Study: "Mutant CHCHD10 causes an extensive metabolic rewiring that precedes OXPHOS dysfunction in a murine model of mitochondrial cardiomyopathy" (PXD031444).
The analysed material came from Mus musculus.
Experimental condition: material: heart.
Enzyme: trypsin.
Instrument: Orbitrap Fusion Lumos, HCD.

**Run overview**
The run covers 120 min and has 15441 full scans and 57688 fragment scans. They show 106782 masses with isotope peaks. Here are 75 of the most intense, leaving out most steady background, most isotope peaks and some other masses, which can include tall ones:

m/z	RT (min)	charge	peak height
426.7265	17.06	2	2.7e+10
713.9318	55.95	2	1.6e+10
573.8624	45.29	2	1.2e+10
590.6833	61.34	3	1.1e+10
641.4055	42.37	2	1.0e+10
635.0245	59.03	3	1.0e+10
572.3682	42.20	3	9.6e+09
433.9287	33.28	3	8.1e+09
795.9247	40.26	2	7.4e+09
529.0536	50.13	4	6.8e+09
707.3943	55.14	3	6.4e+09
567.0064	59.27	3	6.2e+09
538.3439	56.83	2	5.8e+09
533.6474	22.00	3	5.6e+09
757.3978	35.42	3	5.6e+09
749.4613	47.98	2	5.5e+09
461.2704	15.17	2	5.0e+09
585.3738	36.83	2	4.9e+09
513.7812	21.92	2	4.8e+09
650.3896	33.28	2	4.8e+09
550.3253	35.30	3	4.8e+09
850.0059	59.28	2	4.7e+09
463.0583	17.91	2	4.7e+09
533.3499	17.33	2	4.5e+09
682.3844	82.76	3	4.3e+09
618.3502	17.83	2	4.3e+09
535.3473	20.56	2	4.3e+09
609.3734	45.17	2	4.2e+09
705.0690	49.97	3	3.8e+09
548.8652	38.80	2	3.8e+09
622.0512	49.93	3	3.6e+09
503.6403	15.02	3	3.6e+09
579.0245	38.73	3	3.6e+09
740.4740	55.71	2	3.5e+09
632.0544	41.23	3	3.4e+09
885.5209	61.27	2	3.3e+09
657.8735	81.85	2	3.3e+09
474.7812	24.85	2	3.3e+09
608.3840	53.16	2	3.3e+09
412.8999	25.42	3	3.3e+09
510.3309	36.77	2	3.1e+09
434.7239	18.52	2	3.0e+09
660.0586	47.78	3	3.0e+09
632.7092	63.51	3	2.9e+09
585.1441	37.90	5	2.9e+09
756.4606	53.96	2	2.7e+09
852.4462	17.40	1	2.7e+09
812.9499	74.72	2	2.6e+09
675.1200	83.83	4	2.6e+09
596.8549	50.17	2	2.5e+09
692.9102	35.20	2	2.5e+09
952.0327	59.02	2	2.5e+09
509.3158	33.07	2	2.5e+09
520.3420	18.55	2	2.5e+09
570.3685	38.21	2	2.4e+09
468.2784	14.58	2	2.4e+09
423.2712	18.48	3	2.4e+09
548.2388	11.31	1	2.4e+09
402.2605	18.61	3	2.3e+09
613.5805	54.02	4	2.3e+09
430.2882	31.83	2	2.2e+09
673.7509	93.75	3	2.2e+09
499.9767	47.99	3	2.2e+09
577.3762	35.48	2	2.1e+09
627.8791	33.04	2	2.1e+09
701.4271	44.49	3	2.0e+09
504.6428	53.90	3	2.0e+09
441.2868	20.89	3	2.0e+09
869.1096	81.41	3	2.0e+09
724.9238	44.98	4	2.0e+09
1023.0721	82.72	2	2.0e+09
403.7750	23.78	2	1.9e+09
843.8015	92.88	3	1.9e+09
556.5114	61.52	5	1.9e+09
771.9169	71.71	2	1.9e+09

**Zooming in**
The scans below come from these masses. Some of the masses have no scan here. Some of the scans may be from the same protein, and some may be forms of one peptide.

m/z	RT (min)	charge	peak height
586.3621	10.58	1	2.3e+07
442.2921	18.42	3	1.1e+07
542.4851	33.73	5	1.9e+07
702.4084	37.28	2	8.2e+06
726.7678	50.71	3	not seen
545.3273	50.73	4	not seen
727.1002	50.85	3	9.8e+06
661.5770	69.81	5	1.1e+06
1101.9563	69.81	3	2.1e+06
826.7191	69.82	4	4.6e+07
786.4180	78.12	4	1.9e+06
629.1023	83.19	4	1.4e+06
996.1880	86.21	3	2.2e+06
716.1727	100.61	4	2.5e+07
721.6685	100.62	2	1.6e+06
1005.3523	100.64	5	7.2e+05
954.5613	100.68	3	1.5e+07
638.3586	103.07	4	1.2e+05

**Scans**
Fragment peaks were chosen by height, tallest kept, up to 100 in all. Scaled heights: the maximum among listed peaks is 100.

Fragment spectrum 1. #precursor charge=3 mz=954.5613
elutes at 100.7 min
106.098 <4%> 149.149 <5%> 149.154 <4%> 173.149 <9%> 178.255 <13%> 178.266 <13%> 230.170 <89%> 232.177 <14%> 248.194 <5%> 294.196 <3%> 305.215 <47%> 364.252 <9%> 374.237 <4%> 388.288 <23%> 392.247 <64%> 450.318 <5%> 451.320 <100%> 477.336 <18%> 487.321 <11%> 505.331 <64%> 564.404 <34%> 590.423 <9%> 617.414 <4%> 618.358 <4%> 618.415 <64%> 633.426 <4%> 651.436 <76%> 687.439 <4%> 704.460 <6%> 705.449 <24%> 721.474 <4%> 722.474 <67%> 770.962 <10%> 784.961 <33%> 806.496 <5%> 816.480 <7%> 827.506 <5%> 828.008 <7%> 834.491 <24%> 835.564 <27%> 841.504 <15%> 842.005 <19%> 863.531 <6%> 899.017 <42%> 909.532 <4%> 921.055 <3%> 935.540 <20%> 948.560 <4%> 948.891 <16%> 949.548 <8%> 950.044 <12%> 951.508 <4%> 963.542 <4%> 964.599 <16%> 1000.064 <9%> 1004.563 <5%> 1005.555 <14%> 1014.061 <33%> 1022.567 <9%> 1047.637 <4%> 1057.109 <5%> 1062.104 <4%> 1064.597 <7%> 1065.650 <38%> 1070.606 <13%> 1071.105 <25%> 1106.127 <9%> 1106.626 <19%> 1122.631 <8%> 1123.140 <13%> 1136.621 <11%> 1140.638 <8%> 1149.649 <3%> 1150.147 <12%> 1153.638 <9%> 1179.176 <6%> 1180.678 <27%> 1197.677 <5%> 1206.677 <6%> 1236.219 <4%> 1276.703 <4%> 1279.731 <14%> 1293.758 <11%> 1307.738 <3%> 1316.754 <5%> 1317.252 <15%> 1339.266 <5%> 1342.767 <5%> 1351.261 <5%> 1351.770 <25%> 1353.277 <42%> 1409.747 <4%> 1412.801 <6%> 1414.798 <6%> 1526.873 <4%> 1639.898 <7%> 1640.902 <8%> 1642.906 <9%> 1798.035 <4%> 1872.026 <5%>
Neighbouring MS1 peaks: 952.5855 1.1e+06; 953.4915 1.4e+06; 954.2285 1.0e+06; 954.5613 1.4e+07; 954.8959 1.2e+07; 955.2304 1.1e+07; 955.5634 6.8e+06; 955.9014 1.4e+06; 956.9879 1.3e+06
Best match: (+304.21)-SIISETSNK(+304.21)IDTEIASLK(+304.21) - confident
Source protein: Coiled-coil domain-containing protein 90B, mitochondrial (Ccdc90b, Q8C3X2)
Fragment assignments: 305.22: intact tag; 364.25: a(1); 392.25: b(1); 451.32: y(1); 477.34: a(2); 487.32: b(2)-H2O; 505.33: b(2); 564.40: y(2); 590.42: a(3); 618.42: b(3); 633.43: y(3)-H2O; 651.44: y(3); 687.44: b(4)-H2O; 704.46: y(4)-H2O; 705.45: b(4); 722.47: y(4); 784.96: b(9)²⁺; 806.50: a(5); 816.48: b(5)-H2O; 834.49: b(5); 835.56: y(5); 841.50: b(10)²⁺; 842.01: b(10)²⁺ M+1; 863.53: y(10)²⁺; 899.02: b(11)²⁺; 935.54: b(6); 948.56: precursor-H2O³⁺; 948.89: precursor-NH3³⁺; 949.55: b(12)²⁺; 950.04: b(12)²⁺ M+1; 964.60: y(6); 1004.56: b(7)-H2O; 1005.56: b(13)-NH3²⁺; 1014.06: b(13)²⁺; 1022.57: b(7); 1047.64: y(7)-H2O; 1065.65: y(7); 1070.61: b(14)²⁺; 1071.11: b(14)²⁺ M+1; 1106.13: b(15)²⁺; 1106.63: b(15)²⁺ M+1; 1122.63: y(15)²⁺; 1123.14: y(15)²⁺ M+1; 1136.62: b(8); 1140.64: b(16)-H2O²⁺; 1149.65: b(16)²⁺; 1179.18: y(16)²⁺; 1180.68: y(8); 1197.68: b(17)-NH3²⁺; 1293.76: y(9)

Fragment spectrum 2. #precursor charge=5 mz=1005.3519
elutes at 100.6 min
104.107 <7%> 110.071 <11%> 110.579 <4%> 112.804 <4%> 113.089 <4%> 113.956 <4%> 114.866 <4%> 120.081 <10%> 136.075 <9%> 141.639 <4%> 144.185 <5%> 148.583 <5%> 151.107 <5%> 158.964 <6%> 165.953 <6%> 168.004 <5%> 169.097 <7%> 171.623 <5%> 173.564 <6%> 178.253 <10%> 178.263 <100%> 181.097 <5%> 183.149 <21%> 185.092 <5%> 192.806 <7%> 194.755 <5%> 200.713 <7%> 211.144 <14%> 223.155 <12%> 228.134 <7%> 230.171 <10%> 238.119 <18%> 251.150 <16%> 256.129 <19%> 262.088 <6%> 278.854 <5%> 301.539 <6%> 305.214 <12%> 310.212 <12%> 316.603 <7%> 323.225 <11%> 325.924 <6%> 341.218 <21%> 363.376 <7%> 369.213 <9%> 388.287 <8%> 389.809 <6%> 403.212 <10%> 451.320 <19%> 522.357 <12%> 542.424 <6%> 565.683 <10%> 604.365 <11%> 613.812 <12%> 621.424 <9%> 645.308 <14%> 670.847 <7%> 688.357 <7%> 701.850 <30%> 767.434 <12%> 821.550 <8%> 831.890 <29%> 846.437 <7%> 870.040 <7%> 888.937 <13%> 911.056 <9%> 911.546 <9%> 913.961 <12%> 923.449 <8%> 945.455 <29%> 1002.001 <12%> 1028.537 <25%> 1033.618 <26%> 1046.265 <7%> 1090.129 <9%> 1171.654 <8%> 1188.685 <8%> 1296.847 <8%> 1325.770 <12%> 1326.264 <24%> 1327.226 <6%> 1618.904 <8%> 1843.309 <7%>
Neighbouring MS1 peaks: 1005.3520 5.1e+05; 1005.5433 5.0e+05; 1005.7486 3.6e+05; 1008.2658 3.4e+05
Best match: (+304.21)-HLEGM(+15.99)SDQAIMELNLPTGIPIVYELDQNLK(+304.21)PTK(+304.21)PMR via the M+2 peak - possible; alternatively (+304.21)-HLEGM(+15.99)SDQAIMELNLPTGIPIVYELDQN(+0.98)LK(+304.21)PTK(+304.21)PMR via the M+1 peak - unlikely; alternatively (+304.21)-HLEGM(+15.99)SDQAIMELNLPTGIPIVYELDQ(+0.98)NLK(+304.21)PTK(+304.21)PMR via the M+1 peak - unlikely; alternatively (+304.21)-H(+15.99)LEGMSDQAIMELNLPTGIPIVYELDQNLK(+304.21)PTK(+304.21)PMR via the M+2 peak - unlikely
Source protein: Phosphoglycerate mutase 2 (Pgam2, O70250)
Fragment assignments for the leading candidate: 110.07: H immonium; 136.08: Y immonium; 238.12: internal-PTG-H2O; 256.13: internal-PTG; 305.21: intact tag; 310.21: internal-PIV; 341.22: internal-LNL; 369.21: internal-LPTG; 403.21: y(3); 645.31: b(9)²⁺; 701.85: b(10)²⁺; 831.89: b(12)²⁺; 911.06: y(10)²⁺; 945.46: b(14)²⁺; 1002.00: b(15)²⁺; 1033.62: y(6); 1325.77: y(17)²⁺; 1326.26: y(17)²⁺ M+1

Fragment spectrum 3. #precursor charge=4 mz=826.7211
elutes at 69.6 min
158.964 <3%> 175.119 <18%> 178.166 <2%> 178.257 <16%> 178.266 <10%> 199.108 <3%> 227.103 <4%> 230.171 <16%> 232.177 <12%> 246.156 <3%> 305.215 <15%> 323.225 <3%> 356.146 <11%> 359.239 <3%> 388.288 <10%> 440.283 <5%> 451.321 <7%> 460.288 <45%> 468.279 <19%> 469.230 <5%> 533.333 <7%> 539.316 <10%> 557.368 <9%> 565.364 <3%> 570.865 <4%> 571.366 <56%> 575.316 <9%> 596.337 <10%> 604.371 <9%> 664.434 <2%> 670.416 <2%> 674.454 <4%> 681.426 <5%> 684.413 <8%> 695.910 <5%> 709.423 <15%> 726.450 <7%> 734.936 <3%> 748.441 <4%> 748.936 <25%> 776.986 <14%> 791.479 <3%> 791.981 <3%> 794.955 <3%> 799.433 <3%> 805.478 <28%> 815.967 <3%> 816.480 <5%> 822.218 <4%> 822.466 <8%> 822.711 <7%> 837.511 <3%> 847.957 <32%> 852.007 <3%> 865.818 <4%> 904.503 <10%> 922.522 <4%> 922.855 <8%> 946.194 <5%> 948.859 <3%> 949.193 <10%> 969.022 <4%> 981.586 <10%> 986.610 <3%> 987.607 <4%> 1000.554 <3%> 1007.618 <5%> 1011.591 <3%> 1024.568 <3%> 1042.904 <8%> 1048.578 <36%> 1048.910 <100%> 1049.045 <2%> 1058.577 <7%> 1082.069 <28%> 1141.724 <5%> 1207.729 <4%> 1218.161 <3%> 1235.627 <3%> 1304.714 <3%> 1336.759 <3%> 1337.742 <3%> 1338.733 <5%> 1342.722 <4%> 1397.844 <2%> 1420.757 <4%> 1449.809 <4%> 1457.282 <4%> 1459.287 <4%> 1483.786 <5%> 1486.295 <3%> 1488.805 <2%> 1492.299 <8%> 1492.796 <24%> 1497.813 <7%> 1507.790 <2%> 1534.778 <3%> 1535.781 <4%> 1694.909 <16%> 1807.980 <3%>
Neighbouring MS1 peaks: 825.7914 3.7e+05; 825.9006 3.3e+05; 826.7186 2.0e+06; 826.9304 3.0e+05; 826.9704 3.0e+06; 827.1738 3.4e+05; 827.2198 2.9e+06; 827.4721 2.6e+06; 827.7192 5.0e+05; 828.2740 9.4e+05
Best match: (+304.21)-YAGLK(+304.21)PEELPTC(+57.02)ESLK(+304.21)DTIAR - confident
Source protein: Phosphoglycerate mutase 2 (Pgam2, O70250)
Fragment assignments: 175.12: y(1); 199.11: internal-PT; 227.10: internal-PE; 246.16: y(2); 305.22: intact tag; 356.15: internal-PEE; 359.24: y(3); 440.28: a(1); 460.29: y(4); 468.28: b(1); 469.23: internal-PEEL; 539.32: b(2); 571.37: b(5)²⁺; 575.32: y(5); 596.34: b(3); 604.37: y(8)²⁺; 674.45: internal-AGLK(+304.21); 681.43: a(4); 684.41: b(7)²⁺; 709.42: b(4); 748.94: b(8)²⁺; 799.43: y(11)²⁺; 805.48: b(9)²⁺; 822.22: precursor-H2O⁴⁺; 822.47: precursor-NH3⁴⁺; 822.71: precursor-NH3⁴⁺ M+1; 847.96: y(12)²⁺; 865.82: y(17)³⁺; 904.50: y(13)²⁺; 922.52: y(19)³⁺; 922.86: y(19)³⁺ M+1; 946.19: y(20)³⁺; 948.86: b(17)³⁺; 949.19: b(17)³⁺ M+1; 969.02: y(14)²⁺; 1007.62: y(6); 1082.07: y(16)²⁺; 1141.72: b(5); 1207.73: y(8); 1694.91: y(12); 1807.98: y(13)

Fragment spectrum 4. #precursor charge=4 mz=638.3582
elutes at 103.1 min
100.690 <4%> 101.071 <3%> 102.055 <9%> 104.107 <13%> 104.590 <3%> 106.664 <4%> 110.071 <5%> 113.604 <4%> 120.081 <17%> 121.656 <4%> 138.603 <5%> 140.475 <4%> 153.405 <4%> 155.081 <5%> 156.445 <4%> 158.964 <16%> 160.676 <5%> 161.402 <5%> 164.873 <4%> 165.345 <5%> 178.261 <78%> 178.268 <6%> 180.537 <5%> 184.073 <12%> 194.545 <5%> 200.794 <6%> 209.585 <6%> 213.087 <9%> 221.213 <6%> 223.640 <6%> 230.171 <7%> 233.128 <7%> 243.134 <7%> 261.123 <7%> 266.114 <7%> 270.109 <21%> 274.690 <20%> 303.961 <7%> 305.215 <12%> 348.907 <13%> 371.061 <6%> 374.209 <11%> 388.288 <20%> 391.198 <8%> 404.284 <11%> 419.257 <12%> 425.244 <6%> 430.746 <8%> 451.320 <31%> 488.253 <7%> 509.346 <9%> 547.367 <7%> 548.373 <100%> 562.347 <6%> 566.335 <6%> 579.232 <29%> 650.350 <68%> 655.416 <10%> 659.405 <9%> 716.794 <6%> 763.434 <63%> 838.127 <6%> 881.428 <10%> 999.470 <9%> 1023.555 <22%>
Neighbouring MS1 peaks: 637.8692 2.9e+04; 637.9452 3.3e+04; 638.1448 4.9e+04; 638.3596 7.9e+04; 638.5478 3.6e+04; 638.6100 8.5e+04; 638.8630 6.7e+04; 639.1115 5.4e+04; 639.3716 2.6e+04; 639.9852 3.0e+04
Best match: (+304.21)-VMDIPYLNLEGPDLQPK(+304.21) - probable
Source protein: Poly(A)-specific ribonuclease PARN (Parn, Q8VDG3)
Fragment assignments: 101.07: Q immonium; 102.06: E immonium; 270.11: internal-GPD; 274.69: y(2)²⁺; 305.22: intact tag; 374.21: internal-IPY; 391.20: internal-YLN; 404.28: b(1); 451.32: y(1); 488.25: internal-PYLN; 548.37: y(2); 650.35: b(3); 659.41: y(3)-NH3; 763.43: b(4); 1023.56: b(6)

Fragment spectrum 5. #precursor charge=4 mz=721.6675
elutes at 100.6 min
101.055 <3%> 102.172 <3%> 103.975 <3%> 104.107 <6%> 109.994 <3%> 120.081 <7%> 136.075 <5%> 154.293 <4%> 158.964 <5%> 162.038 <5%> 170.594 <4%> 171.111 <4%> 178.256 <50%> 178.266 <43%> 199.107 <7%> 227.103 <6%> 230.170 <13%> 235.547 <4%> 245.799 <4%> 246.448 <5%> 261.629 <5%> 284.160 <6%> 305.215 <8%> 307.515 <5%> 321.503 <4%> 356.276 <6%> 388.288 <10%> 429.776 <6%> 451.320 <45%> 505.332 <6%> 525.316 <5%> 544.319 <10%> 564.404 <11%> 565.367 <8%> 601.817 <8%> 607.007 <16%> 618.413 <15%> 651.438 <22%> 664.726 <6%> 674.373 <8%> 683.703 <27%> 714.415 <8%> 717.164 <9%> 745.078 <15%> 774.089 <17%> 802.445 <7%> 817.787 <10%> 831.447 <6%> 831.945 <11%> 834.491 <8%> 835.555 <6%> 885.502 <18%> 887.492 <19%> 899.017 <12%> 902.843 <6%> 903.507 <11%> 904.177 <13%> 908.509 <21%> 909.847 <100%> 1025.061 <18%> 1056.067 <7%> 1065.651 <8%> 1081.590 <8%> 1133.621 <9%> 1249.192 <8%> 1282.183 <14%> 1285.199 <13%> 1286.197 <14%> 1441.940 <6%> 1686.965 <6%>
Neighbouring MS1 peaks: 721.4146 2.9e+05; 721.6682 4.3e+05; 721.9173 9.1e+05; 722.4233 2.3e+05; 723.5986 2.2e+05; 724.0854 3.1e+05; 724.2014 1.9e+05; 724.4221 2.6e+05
Relative to scan 1, this peptide measures about 21.98 Da heavier. Shared peaks include that scan's b(2), b(3), b(5), b(11)²⁺, y(1), y(2), y(3) and y(5). Shifted by that mass, divided by the ion's charge: that scan's b(13)²⁺ to 1025.06, b(14)²⁺ to 1081.59, y(15)²⁺ to 1133.62.
Best match: (+304.21)-SIISETSNK(+304.21)IDTEIASLK(+304.21), carrying a sodium ion in place of a proton (+21.982 Da) at an undetermined site - probable
Source protein: Coiled-coil domain-containing protein 90B, mitochondrial (Ccdc90b, Q8C3X2)
Fragment assignments: 305.22: intact tag; 451.32: y(1); 505.33: b(2); 544.32: y(7)²⁺; 564.40: y(2); 618.41: b(3); 651.44: y(3); 717.16: precursor-H2O⁴⁺; 834.49: b(5); 835.56: y(5); 899.02: b(11)²⁺; 1025.06: b(13)²⁺; 1081.59: b(14)²⁺; 1133.62: y(15)²⁺

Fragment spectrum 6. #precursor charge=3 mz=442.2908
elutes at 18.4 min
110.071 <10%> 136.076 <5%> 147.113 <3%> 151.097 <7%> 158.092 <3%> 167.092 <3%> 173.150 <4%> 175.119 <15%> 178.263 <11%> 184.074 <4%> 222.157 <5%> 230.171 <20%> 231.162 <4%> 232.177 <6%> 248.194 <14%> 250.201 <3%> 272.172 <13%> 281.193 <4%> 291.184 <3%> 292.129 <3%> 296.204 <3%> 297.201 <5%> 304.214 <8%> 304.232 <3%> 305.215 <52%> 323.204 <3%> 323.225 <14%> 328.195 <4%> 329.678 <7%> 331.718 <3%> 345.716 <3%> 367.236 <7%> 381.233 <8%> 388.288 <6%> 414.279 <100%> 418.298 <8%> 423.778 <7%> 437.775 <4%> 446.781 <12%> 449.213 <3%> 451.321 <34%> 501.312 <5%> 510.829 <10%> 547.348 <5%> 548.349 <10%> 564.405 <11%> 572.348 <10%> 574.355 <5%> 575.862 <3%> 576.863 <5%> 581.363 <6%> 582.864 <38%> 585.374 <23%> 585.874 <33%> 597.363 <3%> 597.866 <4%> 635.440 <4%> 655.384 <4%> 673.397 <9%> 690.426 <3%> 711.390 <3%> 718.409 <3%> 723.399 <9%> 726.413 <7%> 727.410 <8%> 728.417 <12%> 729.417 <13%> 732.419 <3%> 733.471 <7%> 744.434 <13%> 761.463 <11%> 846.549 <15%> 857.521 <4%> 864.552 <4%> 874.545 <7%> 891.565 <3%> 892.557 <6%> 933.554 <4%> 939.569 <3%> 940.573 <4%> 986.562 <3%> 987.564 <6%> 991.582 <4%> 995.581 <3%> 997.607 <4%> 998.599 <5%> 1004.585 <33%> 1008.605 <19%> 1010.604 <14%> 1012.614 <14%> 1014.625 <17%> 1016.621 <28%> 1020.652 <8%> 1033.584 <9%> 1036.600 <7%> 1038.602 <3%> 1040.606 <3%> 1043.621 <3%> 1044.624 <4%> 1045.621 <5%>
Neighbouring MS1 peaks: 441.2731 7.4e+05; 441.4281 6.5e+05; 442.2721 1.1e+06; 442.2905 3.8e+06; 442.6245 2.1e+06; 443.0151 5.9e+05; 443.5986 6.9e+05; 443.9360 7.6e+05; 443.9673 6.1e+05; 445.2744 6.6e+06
Best match: (+304.21)-RGATAIK(+304.21) - probable
Source protein: Phosphoglycerate mutase 2 (Pgam2, O70250) (or a close relative)
Fragment assignments: 231.16: b(1)²⁺; 305.22: intact tag; 345.72: b(4)²⁺; 381.23: b(5)²⁺; 423.78: y(6)-H2O²⁺; 437.78: b(6)²⁺; 451.32: y(1); 501.31: b(2)-NH3; 564.41: y(2); 572.35: b(3)-NH3; 635.44: y(3); 673.40: b(4)-NH3; 690.43: b(4); 733.47: a(5); 744.43: b(5)-NH3; 761.46: b(5); 846.55: y(6)-H2O; 857.52: b(6)-NH3; 864.55: y(6); 874.55: b(6)

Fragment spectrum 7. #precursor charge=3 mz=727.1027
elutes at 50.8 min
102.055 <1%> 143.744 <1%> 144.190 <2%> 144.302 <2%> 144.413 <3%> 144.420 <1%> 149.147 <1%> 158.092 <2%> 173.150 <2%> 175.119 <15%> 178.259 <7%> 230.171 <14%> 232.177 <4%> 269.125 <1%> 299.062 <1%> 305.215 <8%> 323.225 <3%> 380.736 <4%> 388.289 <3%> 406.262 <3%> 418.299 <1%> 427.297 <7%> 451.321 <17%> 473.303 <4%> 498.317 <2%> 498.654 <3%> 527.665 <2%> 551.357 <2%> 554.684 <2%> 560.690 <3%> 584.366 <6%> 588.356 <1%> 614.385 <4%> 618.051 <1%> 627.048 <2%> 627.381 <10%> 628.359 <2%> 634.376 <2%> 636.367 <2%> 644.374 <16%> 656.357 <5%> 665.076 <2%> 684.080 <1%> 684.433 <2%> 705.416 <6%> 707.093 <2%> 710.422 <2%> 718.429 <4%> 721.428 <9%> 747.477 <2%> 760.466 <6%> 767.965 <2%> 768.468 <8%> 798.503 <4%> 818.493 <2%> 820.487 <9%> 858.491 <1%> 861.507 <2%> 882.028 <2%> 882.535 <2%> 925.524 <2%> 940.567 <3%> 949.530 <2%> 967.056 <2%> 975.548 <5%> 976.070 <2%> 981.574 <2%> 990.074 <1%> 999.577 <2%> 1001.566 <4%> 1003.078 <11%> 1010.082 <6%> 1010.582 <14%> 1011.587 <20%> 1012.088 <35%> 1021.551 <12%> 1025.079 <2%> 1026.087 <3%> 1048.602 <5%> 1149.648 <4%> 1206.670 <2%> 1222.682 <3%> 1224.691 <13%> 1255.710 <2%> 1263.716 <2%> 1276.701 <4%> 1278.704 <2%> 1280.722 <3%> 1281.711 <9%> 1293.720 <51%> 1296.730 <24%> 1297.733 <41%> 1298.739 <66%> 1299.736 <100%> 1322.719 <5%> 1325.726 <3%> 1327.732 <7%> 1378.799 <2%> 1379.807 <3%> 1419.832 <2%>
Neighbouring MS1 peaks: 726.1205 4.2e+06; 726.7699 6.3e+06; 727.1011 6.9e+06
Best match: (+304.21)-IRADNK(+304.21)LDINLER via the M+1 peak - possible
Source protein: Coiled-coil domain-containing protein 90B, mitochondrial (Ccdc90b, Q8C3X2), if the peptide is right
Fragment assignments: 102.06: E immonium; 158.09: y(1)-NH3; 175.12: y(1); 305.22: intact tag; 323.23: b(3)²⁺; 380.74: b(4)²⁺; 418.30: b(1); 644.37: y(5); 760.47: b(4); 767.97: b(8)²⁺; 768.47: b(8)²⁺ M+1

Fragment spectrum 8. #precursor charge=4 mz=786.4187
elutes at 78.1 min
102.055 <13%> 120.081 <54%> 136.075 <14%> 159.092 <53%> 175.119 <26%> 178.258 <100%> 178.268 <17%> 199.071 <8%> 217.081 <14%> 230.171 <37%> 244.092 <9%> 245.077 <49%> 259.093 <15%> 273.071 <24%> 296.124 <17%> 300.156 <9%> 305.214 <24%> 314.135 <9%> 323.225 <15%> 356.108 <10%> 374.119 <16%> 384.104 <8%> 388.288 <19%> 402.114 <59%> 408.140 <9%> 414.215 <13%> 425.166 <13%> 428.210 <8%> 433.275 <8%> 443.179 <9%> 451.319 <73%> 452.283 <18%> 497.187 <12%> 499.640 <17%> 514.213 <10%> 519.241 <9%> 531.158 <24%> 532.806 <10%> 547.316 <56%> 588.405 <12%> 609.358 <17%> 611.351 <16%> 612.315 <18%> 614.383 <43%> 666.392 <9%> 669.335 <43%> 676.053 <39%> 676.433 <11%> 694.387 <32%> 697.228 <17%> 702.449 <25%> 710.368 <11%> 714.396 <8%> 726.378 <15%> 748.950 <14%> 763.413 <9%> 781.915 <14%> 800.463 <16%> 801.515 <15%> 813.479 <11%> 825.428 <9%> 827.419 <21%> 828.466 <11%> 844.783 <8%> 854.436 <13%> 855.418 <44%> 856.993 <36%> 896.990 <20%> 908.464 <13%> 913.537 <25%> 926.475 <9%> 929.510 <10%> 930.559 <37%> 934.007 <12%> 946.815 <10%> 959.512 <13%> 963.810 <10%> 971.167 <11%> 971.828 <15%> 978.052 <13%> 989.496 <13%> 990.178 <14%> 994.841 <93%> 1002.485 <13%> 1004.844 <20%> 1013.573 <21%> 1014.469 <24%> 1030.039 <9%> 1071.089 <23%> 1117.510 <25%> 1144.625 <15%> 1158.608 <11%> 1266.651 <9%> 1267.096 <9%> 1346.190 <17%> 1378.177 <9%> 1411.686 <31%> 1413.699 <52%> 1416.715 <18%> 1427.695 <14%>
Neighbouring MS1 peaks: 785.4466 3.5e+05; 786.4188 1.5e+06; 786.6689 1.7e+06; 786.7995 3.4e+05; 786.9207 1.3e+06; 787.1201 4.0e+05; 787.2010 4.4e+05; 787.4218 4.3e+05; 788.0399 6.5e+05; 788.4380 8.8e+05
Best match: (+304.21)-FC(+57.02)GWFDAELSEK(+304.21)GAEEAK(+304.21)R - confident
Source protein: Phosphoglycerate mutase 2 (Pgam2, O70250)
Fragment assignments: 102.06: E immonium; 120.08: F immonium; 159.09: W immonium; 175.12: y(1); 305.21: intact tag; 452.28: b(1); 499.64: y(8)³⁺; 532.81: y(7)²⁺; 609.36: y(11)³⁺; 612.32: b(2); 669.34: b(3); 676.05: y(13)³⁺; 714.40: y(14)³⁺; 748.95: y(8)²⁺; 763.41: y(15)³⁺; 781.92: precursor-H2O⁴⁺; 813.48: y(9)²⁺; 827.42: a(4); 855.42: b(4); 856.99: y(10)²⁺; 913.54: y(11)²⁺; 978.05: y(12)²⁺; 990.18: b(18)³⁺; 1002.49: b(5); 1013.57: y(13)²⁺; 1071.09: y(14)²⁺; 1117.51: b(6); 1144.63: y(15)²⁺; 1346.19: y(18)²⁺

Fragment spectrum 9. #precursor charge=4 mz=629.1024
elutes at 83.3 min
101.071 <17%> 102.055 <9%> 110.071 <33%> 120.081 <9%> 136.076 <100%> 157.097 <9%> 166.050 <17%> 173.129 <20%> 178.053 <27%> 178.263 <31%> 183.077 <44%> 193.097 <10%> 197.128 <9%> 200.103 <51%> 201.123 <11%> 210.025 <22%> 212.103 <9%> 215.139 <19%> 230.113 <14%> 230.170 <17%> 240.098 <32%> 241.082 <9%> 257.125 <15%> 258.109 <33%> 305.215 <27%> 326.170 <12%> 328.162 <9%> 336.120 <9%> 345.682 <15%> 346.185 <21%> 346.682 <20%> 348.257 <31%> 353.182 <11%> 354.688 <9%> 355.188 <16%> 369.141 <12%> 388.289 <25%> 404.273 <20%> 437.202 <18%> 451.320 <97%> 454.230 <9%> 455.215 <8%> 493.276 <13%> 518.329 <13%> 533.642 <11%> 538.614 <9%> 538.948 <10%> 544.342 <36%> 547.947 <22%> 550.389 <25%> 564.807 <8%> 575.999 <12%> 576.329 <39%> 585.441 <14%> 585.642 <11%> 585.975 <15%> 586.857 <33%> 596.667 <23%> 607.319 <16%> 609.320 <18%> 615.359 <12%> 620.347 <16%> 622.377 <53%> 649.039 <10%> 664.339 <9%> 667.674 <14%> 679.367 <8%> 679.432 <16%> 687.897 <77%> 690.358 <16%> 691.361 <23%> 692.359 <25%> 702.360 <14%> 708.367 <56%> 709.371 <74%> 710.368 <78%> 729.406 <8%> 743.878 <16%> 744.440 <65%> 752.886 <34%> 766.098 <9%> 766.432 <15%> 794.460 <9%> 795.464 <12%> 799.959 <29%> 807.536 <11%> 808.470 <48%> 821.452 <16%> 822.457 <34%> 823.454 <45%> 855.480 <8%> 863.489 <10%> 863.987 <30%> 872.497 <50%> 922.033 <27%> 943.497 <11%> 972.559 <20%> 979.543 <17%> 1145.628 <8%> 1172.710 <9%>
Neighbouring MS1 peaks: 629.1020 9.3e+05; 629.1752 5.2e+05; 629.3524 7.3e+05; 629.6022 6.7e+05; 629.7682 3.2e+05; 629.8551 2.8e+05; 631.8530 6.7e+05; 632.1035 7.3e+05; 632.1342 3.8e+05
Best match: AQQEITVQQLMAHLDSIRK(+304.21) - confident
Source protein: Coiled-coil domain-containing protein 90B, mitochondrial (Ccdc90b, Q8C3X2)
Fragment assignments: 101.07: Q immonium; 102.06: E immonium; 110.07: H immonium; 183.08: b(2)-NH3; 200.10: b(2); 305.22: intact tag; 328.16: b(3); 404.27: y(4)²⁺; 451.32: y(1); 518.33: y(6)²⁺; 586.86: y(7)²⁺; 622.38: y(8)²⁺; 687.90: y(9)²⁺; 744.44: y(10)²⁺; 799.96: y(11)-NH3²⁺; 807.54: y(4); 808.47: y(11)²⁺; 863.49: y(12)-H2O²⁺; 863.99: y(12)-NH3²⁺; 872.50: y(12)²⁺; 922.03: y(13)²⁺; 972.56: y(14)²⁺; 1172.71: y(7)

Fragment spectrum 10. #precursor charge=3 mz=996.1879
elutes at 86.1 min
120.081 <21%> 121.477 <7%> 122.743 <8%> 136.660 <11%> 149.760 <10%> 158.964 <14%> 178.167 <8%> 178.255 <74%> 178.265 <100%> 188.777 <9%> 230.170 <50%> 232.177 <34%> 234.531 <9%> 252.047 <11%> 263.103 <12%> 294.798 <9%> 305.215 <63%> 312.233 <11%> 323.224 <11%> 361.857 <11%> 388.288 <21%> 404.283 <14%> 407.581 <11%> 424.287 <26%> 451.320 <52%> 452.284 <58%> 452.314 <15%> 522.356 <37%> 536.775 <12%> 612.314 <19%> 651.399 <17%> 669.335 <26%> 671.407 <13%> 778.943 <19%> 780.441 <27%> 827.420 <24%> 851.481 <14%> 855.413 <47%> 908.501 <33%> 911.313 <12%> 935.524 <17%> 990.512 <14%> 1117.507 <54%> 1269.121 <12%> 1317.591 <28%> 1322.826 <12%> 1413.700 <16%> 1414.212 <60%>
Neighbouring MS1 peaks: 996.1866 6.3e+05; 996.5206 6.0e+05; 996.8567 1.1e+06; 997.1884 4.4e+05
Against scan 8, this peptide measures about 156.10 Da lighter. Shared peaks include that scan's b(1), b(2), b(3), b(4) and b(6). Moved by the same mass, divided by the ion's charge: that scan's y(10)²⁺ to 778.94 (y(9)²⁺ here), y(13)²⁺ to 935.52 (y(12)²⁺ here).
Best match: (+304.21)-FC(+57.02)GWFDAELSEK(+304.21)GAEEAK(+304.21) - confident
Source protein: Phosphoglycerate mutase 2 (Pgam2, O70250)
Fragment assignments: 120.08: F immonium; 263.10: internal-FD; 305.22: intact tag; 424.29: a(1); 451.32: y(1); 452.28: b(1); 522.36: y(2); 612.31: b(2); 651.40: y(3); 669.34: b(3); 778.94: y(9)²⁺; 780.44: y(4); 827.42: a(4); 851.48: y(5); 855.41: b(4); 908.50: y(6); 935.52: y(12)²⁺; 990.51: precursor-NH3³⁺; 1117.51: b(6); 1317.59: b(8)

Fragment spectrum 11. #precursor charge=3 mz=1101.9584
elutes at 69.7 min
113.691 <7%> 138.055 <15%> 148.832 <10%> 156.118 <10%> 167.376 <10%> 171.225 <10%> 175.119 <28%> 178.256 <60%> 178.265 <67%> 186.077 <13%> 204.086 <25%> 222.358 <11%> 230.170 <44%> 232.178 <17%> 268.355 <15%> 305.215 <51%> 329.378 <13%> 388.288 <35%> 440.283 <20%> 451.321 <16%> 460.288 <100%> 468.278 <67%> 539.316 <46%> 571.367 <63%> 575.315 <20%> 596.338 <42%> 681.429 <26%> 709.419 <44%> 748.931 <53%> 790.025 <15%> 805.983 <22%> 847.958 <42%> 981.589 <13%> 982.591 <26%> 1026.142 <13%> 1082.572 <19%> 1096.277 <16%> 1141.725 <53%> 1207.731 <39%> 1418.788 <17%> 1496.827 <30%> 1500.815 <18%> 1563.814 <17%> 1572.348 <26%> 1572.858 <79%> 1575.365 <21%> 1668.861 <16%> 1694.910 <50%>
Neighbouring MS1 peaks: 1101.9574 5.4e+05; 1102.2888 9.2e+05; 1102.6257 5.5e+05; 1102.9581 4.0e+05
Same neutral mass as scan 3, in a different charge state and at about the same time. The peaks in common include that scan's b(5)²⁺, b(8)²⁺, y(1), y(4), y(5), y(8), y(12) and y(12)²⁺.
Best match: (+304.21)-YAGLK(+304.21)PEELPTC(+57.02)ESLK(+304.21)DTIAR - confident
Source protein: Phosphoglycerate mutase 2 (Pgam2, O70250)
Fragment assignments: 175.12: y(1); 305.22: intact tag; 440.28: a(1); 460.29: y(4); 468.28: b(1); 539.32: b(2); 571.37: b(5)²⁺; 575.32: y(5); 596.34: b(3); 681.43: a(4); 709.42: b(4); 748.93: b(8)²⁺; 847.96: y(12)²⁺; 1096.28: precursor-NH3³⁺; 1141.73: b(5); 1207.73: y(8); 1418.79: y(20)²⁺; 1496.83: y(10); 1694.91: y(12)

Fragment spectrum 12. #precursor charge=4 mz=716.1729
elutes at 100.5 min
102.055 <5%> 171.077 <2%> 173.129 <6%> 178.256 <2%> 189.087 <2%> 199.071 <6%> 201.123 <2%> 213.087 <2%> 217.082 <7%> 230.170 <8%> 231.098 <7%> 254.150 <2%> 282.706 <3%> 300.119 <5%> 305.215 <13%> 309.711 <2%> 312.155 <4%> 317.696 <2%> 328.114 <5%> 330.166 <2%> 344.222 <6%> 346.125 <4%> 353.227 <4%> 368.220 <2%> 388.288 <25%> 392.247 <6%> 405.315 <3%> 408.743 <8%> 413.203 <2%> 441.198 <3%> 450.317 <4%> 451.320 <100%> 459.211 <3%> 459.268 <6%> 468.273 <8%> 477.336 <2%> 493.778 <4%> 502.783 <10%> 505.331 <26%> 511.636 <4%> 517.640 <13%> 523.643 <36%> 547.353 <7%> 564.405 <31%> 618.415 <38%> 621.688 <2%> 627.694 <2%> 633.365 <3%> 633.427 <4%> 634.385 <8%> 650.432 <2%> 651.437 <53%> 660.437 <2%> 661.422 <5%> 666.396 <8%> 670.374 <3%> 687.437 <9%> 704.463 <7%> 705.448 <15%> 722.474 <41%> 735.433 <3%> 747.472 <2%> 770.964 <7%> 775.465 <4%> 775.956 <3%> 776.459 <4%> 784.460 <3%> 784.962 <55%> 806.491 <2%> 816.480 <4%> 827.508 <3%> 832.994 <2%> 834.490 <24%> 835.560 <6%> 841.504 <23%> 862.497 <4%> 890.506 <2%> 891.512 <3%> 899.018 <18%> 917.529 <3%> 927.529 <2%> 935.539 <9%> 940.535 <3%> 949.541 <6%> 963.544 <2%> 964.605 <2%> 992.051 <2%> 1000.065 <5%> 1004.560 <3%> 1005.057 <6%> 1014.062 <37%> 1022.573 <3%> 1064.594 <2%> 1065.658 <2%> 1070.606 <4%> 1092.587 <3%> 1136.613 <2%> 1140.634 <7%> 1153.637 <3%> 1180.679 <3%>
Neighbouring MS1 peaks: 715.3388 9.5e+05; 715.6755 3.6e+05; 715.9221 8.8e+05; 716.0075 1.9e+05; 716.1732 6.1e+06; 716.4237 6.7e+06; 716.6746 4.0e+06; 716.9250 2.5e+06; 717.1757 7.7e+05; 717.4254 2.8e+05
Same neutral mass as scan 1, in a different charge state and at about the same time. Shared peaks include scan 1's y(1), y(2), y(3), y(4), y(5), y(6), y(7) and y(8).
Best match: (+304.21)-SIISETSNK(+304.21)IDTEIASLK(+304.21) - confident
Source protein: Coiled-coil domain-containing protein 90B, mitochondrial (Ccdc90b, Q8C3X2)
Fragment assignments: 102.06: E immonium; 171.08: internal-TS-H2O; 173.13: internal-IS-CO; 189.09: internal-TS; 199.07: internal-SE-H2O; 201.12: internal-IS; 213.09: internal-ET-H2O; 217.08: internal-SE; 231.10: internal-ET; 282.71: y(2)²⁺; 305.22: intact tag; 312.16: internal-ISE-H2O; 328.11: internal-DTE-H2O; 330.17: internal-ISE; 346.13: internal-DTE; 353.23: y(4)-NH3²⁺; 392.25: b(1); 451.32: y(1); 459.21: internal-IDTE; 477.34: a(2); 505.33: b(2); 547.35: internal-NK(+304.21); 564.41: y(2); 618.42: b(3); 633.43: y(3)-H2O; 634.39: internal-SNK(+304.21); 651.44: y(3); 660.44: internal-NK(+304.21)I; 661.42: internal-K(+304.21)ID; 687.44: b(4)-H2O; 704.46: y(4)-H2O; 705.45: b(4); 722.47: y(4); 735.43: internal-TSNK(+304.21); 747.47: internal-SNK(+304.21)I; 775.47: internal-NK(+304.21)ID; 775.96: b(9)-H2O²⁺; 776.46: b(9)-H2O²⁺ M+1; 784.96: b(9)²⁺; 806.49: a(5); 816.48: b(5)-H2O; 832.99: b(10)-NH3²⁺; 834.49: b(5); 835.56: y(5); 841.50: b(10)²⁺; 890.51: b(11)-NH3²⁺; 899.02: b(11)²⁺; 917.53: b(6)-H2O; 935.54: b(6); 940.54: b(12)-H2O²⁺; 949.54: b(12)²⁺; 964.61: y(6); 1004.56: b(7)-H2O; 1005.06: b(13)-H2O²⁺; 1014.06: b(13)²⁺; 1022.57: b(7); 1065.66: y(7); 1070.61: b(14)²⁺; 1136.61: b(8); 1140.63: b(16)-H2O²⁺; 1180.68: y(8)

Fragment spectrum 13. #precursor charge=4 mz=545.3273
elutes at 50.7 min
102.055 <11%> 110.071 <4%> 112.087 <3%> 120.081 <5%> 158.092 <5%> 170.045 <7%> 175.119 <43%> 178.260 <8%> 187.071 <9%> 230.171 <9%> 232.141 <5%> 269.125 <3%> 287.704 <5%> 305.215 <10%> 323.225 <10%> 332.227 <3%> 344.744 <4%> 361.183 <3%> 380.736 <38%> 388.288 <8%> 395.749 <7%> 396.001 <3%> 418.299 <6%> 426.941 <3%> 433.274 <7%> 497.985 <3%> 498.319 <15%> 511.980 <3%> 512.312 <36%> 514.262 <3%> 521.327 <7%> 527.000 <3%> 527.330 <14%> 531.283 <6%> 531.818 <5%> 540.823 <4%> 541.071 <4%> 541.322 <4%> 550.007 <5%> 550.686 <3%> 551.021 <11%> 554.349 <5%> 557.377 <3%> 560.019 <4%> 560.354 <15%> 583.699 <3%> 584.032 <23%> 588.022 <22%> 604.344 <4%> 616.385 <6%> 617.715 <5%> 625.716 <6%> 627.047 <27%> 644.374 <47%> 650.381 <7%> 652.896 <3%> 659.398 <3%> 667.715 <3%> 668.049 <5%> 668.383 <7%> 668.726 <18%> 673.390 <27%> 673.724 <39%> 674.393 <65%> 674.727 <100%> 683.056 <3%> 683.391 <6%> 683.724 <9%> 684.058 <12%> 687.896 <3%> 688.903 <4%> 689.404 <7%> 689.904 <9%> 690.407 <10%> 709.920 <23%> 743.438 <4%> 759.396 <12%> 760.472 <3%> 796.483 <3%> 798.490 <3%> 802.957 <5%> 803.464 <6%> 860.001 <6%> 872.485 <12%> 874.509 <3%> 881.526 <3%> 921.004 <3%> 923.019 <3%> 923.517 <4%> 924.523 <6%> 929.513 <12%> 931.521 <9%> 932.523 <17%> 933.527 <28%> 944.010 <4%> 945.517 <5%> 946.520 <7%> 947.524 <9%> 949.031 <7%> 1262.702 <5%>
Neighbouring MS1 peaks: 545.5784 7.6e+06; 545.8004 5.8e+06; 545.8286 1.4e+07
Best match: (+304.21)-IRADNK(+304.21)LDINLER - confident
Source protein: Coiled-coil domain-containing protein 90B, mitochondrial (Ccdc90b, Q8C3X2)
Fragment assignments: 102.06: E immonium; 112.09: R-NH3 immonium; 158.09: y(1)-NH3; 175.12: y(1); 287.70: b(2)²⁺; 305.22: intact tag; 323.23: b(3)²⁺; 380.74: b(4)²⁺; 418.30: b(1); 512.31: b(8)³⁺; 514.26: y(4)-NH3; 540.82: precursor-H2O⁴⁺; 541.07: precursor-NH3⁴⁺; 541.32: precursor-NH3⁴⁺ M+1; 550.01: b(9)³⁺; 557.38: b(2)-NH3; 588.02: b(10)³⁺; 625.72: b(11)³⁺; 644.37: y(5); 652.90: y(8)²⁺; 668.73: b(12)³⁺; 709.92: y(9)²⁺; 743.44: b(4)-NH3; 759.40: y(6); 760.47: b(4); 802.96: y(11)²⁺; 803.46: y(11)²⁺ M+1; 872.49: y(7); 874.51: b(5); 881.53: b(10)²⁺

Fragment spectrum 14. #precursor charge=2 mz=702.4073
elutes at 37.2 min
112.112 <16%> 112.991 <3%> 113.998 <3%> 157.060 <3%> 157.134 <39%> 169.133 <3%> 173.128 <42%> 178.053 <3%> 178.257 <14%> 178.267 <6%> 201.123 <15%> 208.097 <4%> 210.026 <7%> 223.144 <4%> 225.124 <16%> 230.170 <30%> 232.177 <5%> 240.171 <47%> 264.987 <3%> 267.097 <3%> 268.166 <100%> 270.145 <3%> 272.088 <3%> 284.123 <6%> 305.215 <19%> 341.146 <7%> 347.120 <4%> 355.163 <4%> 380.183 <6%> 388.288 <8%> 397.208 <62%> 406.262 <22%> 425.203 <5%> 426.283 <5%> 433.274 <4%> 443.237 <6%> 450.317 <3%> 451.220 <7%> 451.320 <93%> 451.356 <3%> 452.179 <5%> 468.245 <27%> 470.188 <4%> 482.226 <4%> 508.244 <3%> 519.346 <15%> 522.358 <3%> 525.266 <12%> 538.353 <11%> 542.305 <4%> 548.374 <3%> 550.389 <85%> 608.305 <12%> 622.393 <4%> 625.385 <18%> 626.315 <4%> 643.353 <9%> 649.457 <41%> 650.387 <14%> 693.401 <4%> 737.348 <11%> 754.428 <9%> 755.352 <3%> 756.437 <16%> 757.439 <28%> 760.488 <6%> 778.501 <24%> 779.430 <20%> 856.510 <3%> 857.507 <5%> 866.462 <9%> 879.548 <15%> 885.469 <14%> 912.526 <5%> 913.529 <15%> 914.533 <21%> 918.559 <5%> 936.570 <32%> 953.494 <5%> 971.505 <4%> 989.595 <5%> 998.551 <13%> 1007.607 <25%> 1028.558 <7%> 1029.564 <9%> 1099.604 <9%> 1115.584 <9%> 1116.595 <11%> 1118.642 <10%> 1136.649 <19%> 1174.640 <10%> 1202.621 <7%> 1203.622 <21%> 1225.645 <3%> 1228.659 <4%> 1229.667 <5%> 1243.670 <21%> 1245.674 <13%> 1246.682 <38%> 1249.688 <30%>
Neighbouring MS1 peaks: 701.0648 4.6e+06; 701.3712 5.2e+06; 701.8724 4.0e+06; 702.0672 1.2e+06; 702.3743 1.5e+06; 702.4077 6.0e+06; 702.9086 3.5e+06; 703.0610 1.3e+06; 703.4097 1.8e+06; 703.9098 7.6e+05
Best match: (+304.21)-TLMESSK(+304.21) - confident
Source protein: Coiled-coil domain-containing protein 90B, mitochondrial (Ccdc90b, Q8C3X2)
Fragment assignments: 305.22: intact tag; 406.26: b(1); 443.24: y(5)²⁺; 451.32: y(1); 519.35: b(2); 538.35: y(2); 622.39: a(3); 625.39: y(3); 650.39: b(3); 693.40: precursor-H2O²⁺; 754.43: y(4); 779.43: b(4); 866.46: b(5); 885.47: y(5); 953.49: b(6); 998.55: y(6)

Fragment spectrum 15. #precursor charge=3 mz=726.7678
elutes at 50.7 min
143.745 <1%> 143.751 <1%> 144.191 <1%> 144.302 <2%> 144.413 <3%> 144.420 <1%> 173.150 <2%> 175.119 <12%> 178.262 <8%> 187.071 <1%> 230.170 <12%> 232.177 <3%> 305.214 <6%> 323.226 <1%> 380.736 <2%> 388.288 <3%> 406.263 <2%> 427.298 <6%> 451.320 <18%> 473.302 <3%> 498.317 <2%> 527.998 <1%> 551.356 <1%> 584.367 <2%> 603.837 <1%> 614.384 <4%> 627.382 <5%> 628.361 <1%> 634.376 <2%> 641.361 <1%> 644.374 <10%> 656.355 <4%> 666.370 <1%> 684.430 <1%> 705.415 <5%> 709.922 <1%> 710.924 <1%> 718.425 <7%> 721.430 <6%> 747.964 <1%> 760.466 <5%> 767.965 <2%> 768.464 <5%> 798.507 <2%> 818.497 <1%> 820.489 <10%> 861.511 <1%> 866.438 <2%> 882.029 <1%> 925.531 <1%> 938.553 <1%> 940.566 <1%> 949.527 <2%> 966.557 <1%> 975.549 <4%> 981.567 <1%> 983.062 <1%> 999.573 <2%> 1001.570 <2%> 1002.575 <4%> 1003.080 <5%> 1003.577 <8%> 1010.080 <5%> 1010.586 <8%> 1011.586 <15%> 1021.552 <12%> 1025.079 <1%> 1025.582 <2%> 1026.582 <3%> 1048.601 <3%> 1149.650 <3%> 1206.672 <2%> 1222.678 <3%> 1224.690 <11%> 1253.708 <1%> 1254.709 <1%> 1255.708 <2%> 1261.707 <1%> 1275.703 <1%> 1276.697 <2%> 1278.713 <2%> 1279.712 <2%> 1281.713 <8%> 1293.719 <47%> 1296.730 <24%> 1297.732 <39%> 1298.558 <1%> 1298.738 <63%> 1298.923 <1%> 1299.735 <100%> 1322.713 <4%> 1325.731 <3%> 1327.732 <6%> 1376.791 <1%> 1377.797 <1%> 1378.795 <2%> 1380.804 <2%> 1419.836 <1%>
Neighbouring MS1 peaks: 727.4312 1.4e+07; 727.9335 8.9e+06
Same neutral mass as scan 13, in a different charge state and at about the same time. Recurring here: scan 13's b(3)²⁺, b(4), b(4)²⁺, y(1), y(5) and y(9)²⁺.
Best match: (+304.21)-IRADNK(+304.21)LDINLER - probable
Source protein: Coiled-coil domain-containing protein 90B, mitochondrial (Ccdc90b, Q8C3X2)
Fragment assignments: 175.12: y(1); 305.21: intact tag; 323.23: b(3)²⁺; 380.74: b(4)²⁺; 644.37: y(5); 709.92: y(9)²⁺; 760.47: b(4); 767.97: b(8)²⁺

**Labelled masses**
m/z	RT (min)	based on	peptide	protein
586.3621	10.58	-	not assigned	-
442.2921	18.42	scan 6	(+304.21)-RGATAIK(+304.21)	Pgam2 (or a close relative)
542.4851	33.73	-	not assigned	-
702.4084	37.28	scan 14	(+304.21)-TLMESSK(+304.21)	Ccdc90b
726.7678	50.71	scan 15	(+304.21)-IRADNK(+304.21)LDINLER	Ccdc90b
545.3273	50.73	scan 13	(+304.21)-IRADNK(+304.21)LDINLER	Ccdc90b
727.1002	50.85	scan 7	(+304.21)-IRADNK(+304.21)LDINLER via the M+1 peak (only a guess)	Ccdc90b, if the peptide is right
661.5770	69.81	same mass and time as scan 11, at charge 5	(+304.21)-YAGLK(+304.21)PEELPTC(+57.02)ESLK(+304.21)DTIAR	Pgam2
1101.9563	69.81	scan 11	(+304.21)-YAGLK(+304.21)PEELPTC(+57.02)ESLK(+304.21)DTIAR	Pgam2
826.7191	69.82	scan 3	(+304.21)-YAGLK(+304.21)PEELPTC(+57.02)ESLK(+304.21)DTIAR	Pgam2
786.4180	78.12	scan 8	(+304.21)-FC(+57.02)GWFDAELSEK(+304.21)GAEEAK(+304.21)R	Pgam2
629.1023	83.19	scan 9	AQQEITVQQLMAHLDSIRK(+304.21)	Ccdc90b
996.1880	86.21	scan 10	(+304.21)-FC(+57.02)GWFDAELSEK(+304.21)GAEEAK(+304.21)	Pgam2
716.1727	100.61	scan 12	(+304.21)-SIISETSNK(+304.21)IDTEIASLK(+304.21)	Ccdc90b
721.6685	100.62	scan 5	(+304.21)-SIISETSNK(+304.21)IDTEIASLK(+304.21) + a sodium ion in place of a proton (+21.982 Da) (site open)	Ccdc90b
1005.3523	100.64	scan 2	(+304.21)-HLEGM(+15.99)SDQAIMELNLPTGIPIVYELDQNLK(+304.21)PTK(+304.21)PMR via the M+2 peak (modification uncertain)	Pgam2
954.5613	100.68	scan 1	(+304.21)-SIISETSNK(+304.21)IDTEIASLK(+304.21)	Ccdc90b
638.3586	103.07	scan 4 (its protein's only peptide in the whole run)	(+304.21)-VMDIPYLNLEGPDLQPK(+304.21)	Parn (rests on one peptide)

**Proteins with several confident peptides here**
- Scans 1, 5, 9, 12, 13, 14 and 15: 4 peptides of Coiled-coil domain-containing protein 90B, mitochondrial (Ccdc90b, Q8C3X2). These scans cover residues 106-124, 162-174 and 204-228 of its 256 residues. Scan 7 may belong here too.
- Scans 2, 3, 6, 8, 10 and 11: 5 peptides of Phosphoglycerate mutase 2 (Pgam2, O70250). These scans cover residues 22-46, 142-162 and 196-231 of its 253 residues. 1 of the peptides could also come from a close relative.